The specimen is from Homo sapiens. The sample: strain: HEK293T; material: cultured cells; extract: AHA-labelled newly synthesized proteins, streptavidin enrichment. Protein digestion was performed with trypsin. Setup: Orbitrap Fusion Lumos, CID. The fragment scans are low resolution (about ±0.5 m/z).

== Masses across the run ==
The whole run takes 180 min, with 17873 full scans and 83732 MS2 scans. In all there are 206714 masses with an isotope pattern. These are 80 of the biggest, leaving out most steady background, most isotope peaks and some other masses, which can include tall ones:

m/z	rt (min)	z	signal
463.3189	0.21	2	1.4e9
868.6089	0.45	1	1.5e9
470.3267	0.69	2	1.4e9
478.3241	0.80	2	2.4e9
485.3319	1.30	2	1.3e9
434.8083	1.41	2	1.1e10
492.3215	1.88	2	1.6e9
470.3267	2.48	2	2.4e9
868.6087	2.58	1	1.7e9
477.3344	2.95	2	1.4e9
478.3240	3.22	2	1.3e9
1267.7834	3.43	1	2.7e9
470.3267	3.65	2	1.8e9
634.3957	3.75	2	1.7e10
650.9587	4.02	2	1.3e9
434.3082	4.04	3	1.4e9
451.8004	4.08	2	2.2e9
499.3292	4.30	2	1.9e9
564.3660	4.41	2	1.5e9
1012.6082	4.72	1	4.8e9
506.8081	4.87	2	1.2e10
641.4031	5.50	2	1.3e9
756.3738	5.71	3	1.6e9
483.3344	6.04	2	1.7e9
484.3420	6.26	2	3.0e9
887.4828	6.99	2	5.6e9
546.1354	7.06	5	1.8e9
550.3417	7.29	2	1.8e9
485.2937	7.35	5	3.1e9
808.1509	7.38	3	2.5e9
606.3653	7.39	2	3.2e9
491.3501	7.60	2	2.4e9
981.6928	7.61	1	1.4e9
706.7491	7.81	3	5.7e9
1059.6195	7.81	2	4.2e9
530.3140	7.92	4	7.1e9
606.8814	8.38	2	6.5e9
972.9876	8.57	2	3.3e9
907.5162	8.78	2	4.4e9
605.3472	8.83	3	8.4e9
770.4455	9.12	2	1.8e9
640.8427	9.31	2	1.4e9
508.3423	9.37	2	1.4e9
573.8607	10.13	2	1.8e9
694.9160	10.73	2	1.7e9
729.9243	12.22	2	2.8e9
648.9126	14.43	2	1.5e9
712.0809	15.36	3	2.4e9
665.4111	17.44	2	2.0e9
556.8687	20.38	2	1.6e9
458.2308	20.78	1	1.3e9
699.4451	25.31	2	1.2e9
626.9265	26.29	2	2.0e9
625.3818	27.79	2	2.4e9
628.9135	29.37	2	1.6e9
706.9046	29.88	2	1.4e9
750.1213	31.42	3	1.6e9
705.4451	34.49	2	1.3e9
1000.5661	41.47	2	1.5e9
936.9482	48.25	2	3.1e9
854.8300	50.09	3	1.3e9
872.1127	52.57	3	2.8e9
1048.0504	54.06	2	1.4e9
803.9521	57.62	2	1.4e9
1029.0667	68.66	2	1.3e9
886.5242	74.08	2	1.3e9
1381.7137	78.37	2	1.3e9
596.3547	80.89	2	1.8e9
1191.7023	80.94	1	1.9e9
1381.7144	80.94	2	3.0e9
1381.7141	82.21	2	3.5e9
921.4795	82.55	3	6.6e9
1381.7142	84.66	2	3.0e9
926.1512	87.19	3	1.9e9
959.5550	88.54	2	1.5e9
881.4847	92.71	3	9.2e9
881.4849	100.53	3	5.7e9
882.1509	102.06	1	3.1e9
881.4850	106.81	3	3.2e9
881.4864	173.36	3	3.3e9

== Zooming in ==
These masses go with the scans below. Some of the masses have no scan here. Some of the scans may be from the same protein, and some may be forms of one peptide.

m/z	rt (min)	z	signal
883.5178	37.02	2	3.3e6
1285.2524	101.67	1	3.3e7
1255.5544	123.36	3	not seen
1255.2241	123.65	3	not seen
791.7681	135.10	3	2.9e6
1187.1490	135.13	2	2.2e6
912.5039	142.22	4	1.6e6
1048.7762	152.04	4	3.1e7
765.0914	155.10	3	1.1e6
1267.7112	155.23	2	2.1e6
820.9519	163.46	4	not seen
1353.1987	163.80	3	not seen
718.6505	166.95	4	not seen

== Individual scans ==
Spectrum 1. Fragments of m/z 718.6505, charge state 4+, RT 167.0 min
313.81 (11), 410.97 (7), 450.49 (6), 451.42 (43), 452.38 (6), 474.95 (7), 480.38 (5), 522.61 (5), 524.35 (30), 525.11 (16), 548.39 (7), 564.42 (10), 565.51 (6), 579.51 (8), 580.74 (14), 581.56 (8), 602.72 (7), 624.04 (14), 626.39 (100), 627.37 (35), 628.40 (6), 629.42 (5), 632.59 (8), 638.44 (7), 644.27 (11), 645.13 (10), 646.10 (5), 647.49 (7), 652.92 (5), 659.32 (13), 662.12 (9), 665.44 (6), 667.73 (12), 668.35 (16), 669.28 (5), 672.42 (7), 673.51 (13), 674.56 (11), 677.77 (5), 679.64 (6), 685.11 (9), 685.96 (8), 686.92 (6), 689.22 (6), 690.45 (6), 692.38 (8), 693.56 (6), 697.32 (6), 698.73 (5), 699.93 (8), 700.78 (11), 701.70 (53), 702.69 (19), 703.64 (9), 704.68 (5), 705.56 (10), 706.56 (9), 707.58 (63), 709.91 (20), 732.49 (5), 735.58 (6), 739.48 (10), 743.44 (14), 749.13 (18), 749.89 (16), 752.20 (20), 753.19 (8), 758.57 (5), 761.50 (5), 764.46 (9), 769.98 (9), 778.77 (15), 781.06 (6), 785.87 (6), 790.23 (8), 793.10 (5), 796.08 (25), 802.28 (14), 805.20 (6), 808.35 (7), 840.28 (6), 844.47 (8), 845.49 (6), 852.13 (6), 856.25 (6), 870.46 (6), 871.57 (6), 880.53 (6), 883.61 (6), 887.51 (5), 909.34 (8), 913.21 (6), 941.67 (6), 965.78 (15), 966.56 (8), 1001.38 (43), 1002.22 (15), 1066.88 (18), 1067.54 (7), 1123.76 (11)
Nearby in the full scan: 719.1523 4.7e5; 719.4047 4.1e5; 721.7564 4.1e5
Ion assignments:
626.39 → y5+
313.81 → y5++
739.48 → y6+
870.46 → y7+
685.11 → y12++
673.51 → b4+
524.35 → b7++
701.70 → b10++
752.20 → b11++
965.78 → b15++
1001.38 → b16++
1066.88 → b17++
627.37 → y5+ iso1
Likeliest peptide: [+304.2071]-AALIM[+15.9949]QVLQLTADQIAMLPPEQR via the M+1 peak, probability 65% / [+304.2071]-AALIM[+15.9949]QVLQ[+0.9840]LTADQIAMLPPEQR, probability 15%
Either deamidation, or the instrument picked a heavier isotope.

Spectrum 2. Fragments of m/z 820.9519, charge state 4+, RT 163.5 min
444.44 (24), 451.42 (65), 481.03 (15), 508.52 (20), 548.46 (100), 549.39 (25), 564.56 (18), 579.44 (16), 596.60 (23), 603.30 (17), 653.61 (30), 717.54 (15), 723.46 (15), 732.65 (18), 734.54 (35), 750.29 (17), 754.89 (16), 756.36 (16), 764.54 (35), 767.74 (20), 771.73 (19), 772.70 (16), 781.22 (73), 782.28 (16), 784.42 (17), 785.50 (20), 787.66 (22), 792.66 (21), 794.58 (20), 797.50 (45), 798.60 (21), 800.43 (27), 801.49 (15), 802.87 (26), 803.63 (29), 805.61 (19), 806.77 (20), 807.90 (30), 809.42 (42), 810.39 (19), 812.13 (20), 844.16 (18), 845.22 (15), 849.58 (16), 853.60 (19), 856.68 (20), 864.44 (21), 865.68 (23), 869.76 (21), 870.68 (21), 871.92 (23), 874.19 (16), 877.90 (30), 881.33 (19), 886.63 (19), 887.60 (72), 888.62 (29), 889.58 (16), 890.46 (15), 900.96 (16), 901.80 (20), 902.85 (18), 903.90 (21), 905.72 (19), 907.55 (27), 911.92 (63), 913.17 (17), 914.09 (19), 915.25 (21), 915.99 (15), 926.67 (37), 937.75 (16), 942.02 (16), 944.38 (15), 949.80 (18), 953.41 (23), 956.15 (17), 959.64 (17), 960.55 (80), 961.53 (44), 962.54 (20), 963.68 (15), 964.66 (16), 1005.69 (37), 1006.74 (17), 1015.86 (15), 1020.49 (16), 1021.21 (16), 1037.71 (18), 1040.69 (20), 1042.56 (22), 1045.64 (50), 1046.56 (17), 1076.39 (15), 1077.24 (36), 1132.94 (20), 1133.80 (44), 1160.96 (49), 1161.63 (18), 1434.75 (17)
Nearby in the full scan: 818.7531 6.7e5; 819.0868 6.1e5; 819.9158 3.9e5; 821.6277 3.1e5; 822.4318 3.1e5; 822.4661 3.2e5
Ion assignments:
451.42 → y1+
548.46 → y2+
887.60 → y5+
856.68 → y12++
914.09 → y13++
1160.96 → y17++
797.50 → b4+
960.55 → b5+
549.39 → y2+ iso1
798.60 → b4+ iso1
888.62 → y5+ iso1
961.53 → b5+ iso1
Likeliest peptide: [+304.2071]-QNSYYPPWLDDIEILIQPEIPK[+304.2071] via the M+1 peak, probability 65% / [+304.2071]-QN[+0.9840]SYYPPWLDDIEILIQPEIPK[+304.2071], probability 20%
Either deamidation, or the instrument picked a heavier isotope.

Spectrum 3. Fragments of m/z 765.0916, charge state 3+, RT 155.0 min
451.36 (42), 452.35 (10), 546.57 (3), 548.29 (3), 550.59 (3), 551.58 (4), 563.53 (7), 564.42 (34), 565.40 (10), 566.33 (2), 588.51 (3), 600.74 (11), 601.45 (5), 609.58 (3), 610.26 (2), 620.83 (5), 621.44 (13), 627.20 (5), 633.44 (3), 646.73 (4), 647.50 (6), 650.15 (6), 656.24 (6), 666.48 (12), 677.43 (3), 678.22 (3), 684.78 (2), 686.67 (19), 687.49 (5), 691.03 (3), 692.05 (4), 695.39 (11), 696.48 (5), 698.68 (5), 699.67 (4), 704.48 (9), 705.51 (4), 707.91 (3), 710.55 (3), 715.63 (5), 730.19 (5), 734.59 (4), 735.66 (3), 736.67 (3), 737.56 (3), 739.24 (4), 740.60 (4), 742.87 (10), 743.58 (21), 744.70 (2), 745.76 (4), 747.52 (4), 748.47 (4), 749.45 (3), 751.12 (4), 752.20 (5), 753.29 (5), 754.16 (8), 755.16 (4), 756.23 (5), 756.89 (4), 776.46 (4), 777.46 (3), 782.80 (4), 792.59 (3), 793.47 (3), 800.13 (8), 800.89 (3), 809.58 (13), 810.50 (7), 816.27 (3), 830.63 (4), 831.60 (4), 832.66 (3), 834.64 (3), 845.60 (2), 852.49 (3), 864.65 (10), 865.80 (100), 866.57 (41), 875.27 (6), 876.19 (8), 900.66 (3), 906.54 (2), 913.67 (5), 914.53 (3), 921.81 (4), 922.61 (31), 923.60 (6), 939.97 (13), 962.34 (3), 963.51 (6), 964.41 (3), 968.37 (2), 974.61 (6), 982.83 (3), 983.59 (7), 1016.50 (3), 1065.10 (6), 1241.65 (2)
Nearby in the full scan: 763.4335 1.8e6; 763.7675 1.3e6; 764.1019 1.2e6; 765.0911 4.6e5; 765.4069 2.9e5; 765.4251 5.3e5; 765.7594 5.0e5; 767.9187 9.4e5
Ion assignments:
451.36 → y1+
564.42 → y2+
695.39 → y3+
809.58 → y4+
922.61 → y5+
666.48 → b3+
864.65 → b5+
686.67 → b9++
742.87 → b10++
865.80 → b12++
452.35 → y1+ iso1
565.40 → y2+ iso1
696.48 → y3+ iso1
810.50 → y4+ iso1
923.60 → y5+ iso1
Likeliest peptide: [+304.2071]-VFDVVNFDMINMLK[+304.2071], probability 99%

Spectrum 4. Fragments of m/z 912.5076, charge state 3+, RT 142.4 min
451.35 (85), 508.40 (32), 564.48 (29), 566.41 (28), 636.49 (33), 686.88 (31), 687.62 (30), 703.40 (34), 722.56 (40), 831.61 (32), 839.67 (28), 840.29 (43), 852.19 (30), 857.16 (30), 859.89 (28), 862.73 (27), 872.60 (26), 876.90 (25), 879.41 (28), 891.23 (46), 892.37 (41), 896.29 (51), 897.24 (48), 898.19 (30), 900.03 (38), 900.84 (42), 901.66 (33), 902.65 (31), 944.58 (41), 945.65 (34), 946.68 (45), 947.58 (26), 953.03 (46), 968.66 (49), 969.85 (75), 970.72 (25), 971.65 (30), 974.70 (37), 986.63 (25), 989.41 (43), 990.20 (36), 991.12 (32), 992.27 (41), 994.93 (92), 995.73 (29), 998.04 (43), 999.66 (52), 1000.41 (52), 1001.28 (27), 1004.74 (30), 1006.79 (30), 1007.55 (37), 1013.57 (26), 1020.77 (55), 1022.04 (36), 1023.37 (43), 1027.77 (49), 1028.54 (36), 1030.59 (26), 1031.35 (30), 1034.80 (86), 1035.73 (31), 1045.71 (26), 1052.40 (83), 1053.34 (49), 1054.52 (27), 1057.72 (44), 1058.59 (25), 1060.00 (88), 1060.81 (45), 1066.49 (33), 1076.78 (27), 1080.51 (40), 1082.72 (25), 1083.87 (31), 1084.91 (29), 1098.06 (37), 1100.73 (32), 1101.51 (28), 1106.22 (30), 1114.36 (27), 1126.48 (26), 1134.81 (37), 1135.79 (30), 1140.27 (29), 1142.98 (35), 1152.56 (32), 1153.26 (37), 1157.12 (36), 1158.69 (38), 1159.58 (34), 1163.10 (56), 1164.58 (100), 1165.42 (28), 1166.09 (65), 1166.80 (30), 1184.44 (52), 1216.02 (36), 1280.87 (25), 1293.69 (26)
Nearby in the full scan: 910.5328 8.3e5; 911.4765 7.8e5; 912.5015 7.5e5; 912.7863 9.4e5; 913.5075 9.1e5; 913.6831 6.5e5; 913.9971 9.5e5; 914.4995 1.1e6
Ion assignments:
703.40 → y6+
831.61 → y7+
944.58 → y8+
1057.72 → y9+
1158.69 → y20++
722.56 → b10++
839.67 → b12++
896.29 → b13++
1052.40 → b16++
1280.87 → b20++
566.41 → b2+ or b7++
1058.59 → y9+ iso1
Likeliest peptide: [+304.2071]-NM[+15.9949]LLQNPQLAYALLQAQVVMR via the M+1 peak, probability 50% / [+304.2071]-N[+0.9840]M[+15.9949]LLQNPQLAYALLQAQVVMR, probability 10% / [+304.2071]-NM[+15.9949]LLQN[+0.9840]PQLAYALLQAQVVMR, probability 5%
Either deamidation, or the instrument picked a heavier isotope.

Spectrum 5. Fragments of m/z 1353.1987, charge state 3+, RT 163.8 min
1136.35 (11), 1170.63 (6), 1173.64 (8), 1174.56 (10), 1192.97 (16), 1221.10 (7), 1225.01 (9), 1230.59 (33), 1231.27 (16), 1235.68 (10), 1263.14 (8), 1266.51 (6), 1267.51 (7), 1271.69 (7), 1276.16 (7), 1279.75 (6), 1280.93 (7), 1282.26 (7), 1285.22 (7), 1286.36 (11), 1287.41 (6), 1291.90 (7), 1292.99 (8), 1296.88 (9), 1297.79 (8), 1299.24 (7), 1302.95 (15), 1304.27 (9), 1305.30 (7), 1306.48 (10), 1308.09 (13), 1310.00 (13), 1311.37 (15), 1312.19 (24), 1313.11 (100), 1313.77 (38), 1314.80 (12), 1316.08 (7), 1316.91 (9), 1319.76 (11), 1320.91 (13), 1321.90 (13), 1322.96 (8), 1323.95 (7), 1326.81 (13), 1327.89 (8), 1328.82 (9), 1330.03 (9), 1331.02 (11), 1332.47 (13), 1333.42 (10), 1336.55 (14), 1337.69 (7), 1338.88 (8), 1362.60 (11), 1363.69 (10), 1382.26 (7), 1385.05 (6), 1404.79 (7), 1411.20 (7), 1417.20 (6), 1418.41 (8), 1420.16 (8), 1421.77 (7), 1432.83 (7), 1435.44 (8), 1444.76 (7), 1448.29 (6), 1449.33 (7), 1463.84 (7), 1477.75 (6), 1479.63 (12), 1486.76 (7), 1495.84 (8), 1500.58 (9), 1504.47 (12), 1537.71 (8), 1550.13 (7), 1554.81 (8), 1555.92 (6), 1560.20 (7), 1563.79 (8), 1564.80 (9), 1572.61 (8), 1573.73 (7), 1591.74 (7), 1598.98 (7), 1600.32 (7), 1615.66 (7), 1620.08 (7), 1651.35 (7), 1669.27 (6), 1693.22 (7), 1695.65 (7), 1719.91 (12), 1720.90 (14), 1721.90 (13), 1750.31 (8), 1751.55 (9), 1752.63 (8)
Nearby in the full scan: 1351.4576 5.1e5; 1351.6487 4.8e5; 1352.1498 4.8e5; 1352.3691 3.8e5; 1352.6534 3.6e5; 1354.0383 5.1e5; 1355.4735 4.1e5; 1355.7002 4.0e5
Ion assignments: nothing assigned
Likeliest peptide: no peptide assigned

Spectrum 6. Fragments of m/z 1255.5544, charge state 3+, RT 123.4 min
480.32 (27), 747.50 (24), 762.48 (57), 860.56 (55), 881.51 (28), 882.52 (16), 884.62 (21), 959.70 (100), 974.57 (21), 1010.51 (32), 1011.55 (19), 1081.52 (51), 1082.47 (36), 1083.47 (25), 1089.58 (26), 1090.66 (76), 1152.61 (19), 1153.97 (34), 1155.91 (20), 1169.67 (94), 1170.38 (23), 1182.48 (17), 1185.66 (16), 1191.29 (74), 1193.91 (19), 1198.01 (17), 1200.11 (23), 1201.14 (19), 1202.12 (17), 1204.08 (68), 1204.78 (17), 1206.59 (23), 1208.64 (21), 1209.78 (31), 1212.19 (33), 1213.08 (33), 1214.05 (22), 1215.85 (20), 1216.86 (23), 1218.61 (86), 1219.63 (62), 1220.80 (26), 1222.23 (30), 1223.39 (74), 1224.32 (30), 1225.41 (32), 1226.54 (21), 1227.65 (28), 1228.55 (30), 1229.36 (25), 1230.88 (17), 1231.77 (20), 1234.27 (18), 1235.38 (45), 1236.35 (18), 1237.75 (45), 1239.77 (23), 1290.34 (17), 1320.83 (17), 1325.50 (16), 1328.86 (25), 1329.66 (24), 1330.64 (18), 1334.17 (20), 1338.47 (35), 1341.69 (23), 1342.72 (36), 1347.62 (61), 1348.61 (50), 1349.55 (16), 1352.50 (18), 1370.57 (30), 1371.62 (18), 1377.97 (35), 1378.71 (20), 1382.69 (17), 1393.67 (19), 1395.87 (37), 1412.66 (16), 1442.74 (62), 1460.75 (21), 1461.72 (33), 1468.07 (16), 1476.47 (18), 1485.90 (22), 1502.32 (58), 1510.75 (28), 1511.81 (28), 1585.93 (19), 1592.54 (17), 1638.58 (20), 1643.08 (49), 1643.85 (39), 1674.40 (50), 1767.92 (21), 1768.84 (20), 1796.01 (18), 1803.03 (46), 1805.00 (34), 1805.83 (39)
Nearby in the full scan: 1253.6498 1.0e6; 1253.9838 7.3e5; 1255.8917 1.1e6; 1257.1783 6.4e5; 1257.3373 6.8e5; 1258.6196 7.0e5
Ion assignments:
480.32 → y4+
1082.47 → y10+
1348.61 → y12+
1461.72 → y13+
1209.78 → y20++
1338.47 → y22++
1395.87 → y23++
1502.32 → y25++
1674.40 → y29++
762.48 → b5+
974.57 → b7+
1089.58 → b8+
1218.61 → b9+
1347.62 → b10+
1510.75 → b11+
1767.92 → b13+
1152.61 → b17++
1377.97 → b21++
1485.90 → b23++
1585.93 → b25++
1643.08 → b26++
1796.01 → b29++
1200.11 → b18-H2O++
1083.47 → y10+ iso1
1349.55 → y12+ iso1
1511.81 → b11+ iso1
1768.84 → b13+ iso1
Likeliest peptide: [+304.2071]-LSGAEPDDEEYQEFEEMLEHAESAQ[+0.9840]DFASR, probability 45%

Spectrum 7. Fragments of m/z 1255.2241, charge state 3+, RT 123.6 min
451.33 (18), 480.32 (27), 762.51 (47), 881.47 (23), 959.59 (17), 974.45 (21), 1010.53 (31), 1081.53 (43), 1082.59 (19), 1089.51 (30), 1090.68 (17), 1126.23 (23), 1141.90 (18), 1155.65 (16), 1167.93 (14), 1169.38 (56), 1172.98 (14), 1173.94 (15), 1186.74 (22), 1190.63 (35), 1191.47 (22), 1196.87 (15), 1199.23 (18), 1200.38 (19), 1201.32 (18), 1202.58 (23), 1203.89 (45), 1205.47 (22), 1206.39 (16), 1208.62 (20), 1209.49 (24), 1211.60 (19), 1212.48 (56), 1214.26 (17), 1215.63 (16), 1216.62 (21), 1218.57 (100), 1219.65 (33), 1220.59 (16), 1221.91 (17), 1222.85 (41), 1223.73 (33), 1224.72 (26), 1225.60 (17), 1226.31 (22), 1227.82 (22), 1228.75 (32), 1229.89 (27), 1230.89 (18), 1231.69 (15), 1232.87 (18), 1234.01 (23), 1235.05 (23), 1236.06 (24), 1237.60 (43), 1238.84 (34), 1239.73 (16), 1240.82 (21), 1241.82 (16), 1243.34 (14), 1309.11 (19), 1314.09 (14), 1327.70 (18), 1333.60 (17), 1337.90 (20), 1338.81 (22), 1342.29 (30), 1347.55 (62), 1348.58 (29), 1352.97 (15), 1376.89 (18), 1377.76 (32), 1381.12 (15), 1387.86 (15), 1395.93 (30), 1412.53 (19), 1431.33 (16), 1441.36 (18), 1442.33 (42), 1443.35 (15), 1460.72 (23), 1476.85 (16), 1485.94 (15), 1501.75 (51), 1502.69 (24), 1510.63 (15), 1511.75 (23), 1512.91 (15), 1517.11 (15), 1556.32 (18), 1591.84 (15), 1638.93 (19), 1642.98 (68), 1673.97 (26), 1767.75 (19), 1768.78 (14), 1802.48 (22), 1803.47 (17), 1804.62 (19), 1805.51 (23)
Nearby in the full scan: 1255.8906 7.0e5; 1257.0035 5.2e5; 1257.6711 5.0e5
Ion assignments:
480.32 → y4+
881.47 → y8+
1010.53 → y9+
1081.53 → y10+
1460.72 → y13+
1591.84 → y14+
1395.93 → y23++
1501.75 → y25++
1673.97 → y29++
762.51 → b5+
974.45 → b7+
1089.51 → b8+
1510.63 → b11+
1767.75 → b13+
1342.29 → b20++
1377.76 → b21++
1442.33 → b22++
1485.94 → b23++
1642.98 → b26++
1476.85 → b23-H2O++
1190.63 → a9+
1218.57 → y11+ or b9+
1347.55 → y12+ or b10+
1082.59 → y10+ iso1
1090.68 → b8+ iso1
1768.78 → b13+ iso1
Likeliest peptide: [+304.2071]-LSGAEPDDEEYQEFEEMLEHAESAQDFASR, probability 99%

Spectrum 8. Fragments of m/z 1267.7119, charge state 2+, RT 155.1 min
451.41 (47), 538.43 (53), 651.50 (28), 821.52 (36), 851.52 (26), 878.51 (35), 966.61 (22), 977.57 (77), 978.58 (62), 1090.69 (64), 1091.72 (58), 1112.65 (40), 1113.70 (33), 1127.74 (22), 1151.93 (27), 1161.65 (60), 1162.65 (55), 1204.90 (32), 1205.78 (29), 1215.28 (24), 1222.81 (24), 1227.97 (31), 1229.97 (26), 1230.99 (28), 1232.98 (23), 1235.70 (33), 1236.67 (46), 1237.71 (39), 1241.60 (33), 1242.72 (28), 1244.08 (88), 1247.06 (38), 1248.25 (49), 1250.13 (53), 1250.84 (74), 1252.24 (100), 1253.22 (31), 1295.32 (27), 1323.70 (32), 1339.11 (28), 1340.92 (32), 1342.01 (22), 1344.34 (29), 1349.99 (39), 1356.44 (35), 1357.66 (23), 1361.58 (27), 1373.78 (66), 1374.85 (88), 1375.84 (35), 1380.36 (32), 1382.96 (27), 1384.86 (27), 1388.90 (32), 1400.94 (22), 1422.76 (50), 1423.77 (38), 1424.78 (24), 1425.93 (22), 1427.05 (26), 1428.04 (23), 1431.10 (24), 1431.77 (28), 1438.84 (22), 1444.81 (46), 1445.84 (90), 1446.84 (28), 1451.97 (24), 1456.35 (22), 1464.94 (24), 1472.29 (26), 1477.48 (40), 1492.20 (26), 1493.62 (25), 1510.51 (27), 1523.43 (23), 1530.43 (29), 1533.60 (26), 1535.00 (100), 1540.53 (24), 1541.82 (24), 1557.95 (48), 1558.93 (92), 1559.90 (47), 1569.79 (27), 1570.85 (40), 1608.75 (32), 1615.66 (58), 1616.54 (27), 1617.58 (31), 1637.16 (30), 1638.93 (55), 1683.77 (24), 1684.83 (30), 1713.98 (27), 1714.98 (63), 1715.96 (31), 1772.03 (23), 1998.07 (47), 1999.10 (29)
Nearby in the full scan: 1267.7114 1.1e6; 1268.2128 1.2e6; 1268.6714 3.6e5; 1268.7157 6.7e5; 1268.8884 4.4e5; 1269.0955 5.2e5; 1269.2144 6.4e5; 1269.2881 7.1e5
Ion assignments:
451.41 → y1+
538.43 → y2+
651.50 → y3+
851.52 → y5+
1112.65 → y7+
1373.78 → y9+
1444.81 → y10+
1557.95 → y11+
1713.98 → y13+
821.52 → b6+
878.51 → b7+
977.57 → b8+
1090.69 → b9+
1161.65 → b10+
1422.76 → b12+
1569.79 → b13+
1683.77 → b14+
978.58 → b8+ iso1
1113.70 → y7+ iso1
1162.65 → b10+ iso1
1423.77 → b12+ iso1
1684.83 → b14+ iso1
Likeliest peptide: [+304.2071]-AGATSEGVLANFFNSLLSK[+304.2071], probability 99%

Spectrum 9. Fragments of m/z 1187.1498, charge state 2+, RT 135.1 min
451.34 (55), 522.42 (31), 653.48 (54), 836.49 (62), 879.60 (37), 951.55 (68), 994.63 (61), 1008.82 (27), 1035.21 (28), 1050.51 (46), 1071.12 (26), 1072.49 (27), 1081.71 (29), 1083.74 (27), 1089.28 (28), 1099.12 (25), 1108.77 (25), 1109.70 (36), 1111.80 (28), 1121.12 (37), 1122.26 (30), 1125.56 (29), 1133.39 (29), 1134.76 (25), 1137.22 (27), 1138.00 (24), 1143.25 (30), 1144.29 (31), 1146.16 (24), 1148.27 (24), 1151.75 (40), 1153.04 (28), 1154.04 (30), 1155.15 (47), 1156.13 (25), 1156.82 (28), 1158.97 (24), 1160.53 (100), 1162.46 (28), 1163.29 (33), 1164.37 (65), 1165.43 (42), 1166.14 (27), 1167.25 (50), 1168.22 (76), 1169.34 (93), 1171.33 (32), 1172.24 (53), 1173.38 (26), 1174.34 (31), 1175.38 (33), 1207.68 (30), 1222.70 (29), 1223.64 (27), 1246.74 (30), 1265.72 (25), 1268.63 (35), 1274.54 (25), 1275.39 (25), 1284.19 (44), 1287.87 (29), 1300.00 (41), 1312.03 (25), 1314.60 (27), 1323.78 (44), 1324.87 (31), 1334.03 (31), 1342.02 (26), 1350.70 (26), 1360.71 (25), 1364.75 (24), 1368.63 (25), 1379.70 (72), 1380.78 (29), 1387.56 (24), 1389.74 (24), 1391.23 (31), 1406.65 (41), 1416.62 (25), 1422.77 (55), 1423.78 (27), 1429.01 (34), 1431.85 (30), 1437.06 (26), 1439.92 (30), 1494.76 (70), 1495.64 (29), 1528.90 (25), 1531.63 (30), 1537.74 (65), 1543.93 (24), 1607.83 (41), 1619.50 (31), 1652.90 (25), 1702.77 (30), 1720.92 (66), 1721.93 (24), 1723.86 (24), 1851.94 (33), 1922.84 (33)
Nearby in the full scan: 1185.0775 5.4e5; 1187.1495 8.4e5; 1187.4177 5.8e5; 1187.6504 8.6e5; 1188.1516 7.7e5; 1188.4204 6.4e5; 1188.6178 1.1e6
Ion assignments:
451.34 → y1+
522.42 → y2+
653.48 → y3+
879.60 → y5+
994.63 → y6+
1109.70 → y7+
1222.70 → y8+
1323.78 → y9+
1422.77 → y10+
1537.74 → y11+
1652.90 → y12+
1723.86 → y13+
836.49 → b5+
951.55 → b6+
1050.51 → b7+
1151.75 → b8+
1379.70 → b10+
1494.76 → b11+
1607.83 → b12+
1720.92 → b13+
1851.94 → b14+
1223.64 → y8+ iso1
1324.87 → y9+ iso1
1380.78 → b10+ iso1
1423.78 → y10+ iso1
1495.64 → b11+ iso1
1721.93 → b13+ iso1
Likeliest peptide: [+304.2071]-MTLADDVTLDDLIMAK[+304.2071], probability 99%

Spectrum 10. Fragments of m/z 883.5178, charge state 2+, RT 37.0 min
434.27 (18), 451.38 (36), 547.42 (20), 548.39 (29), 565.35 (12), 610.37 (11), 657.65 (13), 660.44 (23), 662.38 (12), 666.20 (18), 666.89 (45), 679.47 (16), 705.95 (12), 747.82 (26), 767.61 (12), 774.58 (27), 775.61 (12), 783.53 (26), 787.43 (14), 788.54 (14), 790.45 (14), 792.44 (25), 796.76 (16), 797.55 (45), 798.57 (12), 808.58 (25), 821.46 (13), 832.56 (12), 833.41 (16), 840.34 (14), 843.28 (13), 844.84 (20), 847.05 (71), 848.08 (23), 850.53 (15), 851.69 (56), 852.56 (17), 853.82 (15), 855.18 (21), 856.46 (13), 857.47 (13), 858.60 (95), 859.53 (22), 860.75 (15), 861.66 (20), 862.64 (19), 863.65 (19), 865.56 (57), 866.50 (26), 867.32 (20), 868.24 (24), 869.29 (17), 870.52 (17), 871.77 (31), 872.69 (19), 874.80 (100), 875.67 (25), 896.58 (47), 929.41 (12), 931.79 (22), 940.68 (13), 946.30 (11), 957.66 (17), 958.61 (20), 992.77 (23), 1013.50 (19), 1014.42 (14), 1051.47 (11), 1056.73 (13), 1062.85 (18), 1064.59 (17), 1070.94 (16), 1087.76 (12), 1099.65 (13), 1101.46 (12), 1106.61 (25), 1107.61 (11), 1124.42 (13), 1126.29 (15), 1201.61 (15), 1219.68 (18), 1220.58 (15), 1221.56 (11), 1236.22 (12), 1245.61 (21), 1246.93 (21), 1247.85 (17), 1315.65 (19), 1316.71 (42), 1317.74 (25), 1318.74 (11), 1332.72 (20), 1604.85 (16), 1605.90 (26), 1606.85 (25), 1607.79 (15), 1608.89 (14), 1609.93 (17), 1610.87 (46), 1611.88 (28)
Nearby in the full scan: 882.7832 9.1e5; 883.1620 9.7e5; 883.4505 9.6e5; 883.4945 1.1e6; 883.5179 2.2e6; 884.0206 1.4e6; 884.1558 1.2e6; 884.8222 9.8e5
Ion assignments:
451.38 → y1+
565.35 → y2+
679.47 → y3+
808.58 → y4+
992.77 → y6+
1106.61 → y7+
1219.68 → y8+
1332.72 → y9+
666.89 → y9++
434.27 → b1+
547.42 → b2+
660.44 → b3+
774.58 → b4+
958.61 → b6+
1087.76 → b7+
1315.65 → b9+
548.39 → y2-NH3+
870.52 → b5-NH3+
940.68 → b6-H2O+
874.80 → precursor-H2O++
775.61 → b4+ iso1
1107.61 → y7+ iso1
1220.58 → y8+ iso1
Likeliest peptide: [+304.2071]-ELLNLAENNK[+304.2071], probability 99%

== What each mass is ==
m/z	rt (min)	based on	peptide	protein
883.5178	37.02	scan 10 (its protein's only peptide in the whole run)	[+304.2071]-ELLNLAENNK[+304.2071]	TATDN1 (rests on one peptide)
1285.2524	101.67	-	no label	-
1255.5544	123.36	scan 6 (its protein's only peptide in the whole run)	[+304.2071]-LSGAEPDDEEYQEFEEMLEHAESAQ[+0.9840]DFASR (only a guess)	VMP1, if the peptide is right (rests on one peptide)
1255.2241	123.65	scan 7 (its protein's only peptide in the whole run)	[+304.2071]-LSGAEPDDEEYQEFEEMLEHAESAQDFASR	VMP1 (rests on one peptide)
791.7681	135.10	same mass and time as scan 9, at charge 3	[+304.2071]-MTLADDVTLDDLIMAK[+304.2071]	PSMC1
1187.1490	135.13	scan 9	[+304.2071]-MTLADDVTLDDLIMAK[+304.2071]	PSMC1
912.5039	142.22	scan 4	[+304.2071]-NM[+15.9949]LLQNPQLAYALLQAQVVMR via the M+1 peak (uncertain)	CSTF2 (or a close relative), if the peptide is right
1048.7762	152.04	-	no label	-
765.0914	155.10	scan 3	[+304.2071]-VFDVVNFDMINMLK[+304.2071]	PPWD1
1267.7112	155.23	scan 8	[+304.2071]-AGATSEGVLANFFNSLLSK[+304.2071]	DYNC1LI1
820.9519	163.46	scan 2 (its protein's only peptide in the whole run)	[+304.2071]-QNSYYPPWLDDIEILIQPEIPK[+304.2071] via the M+1 peak (uncertain)	UBR3 (rests on one peptide)
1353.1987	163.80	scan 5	no label	-
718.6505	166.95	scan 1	[+304.2071]-AALIM[+15.9949]QVLQLTADQIAMLPPEQR via the M+1 peak (uncertain)	CSTF2 (or a close relative)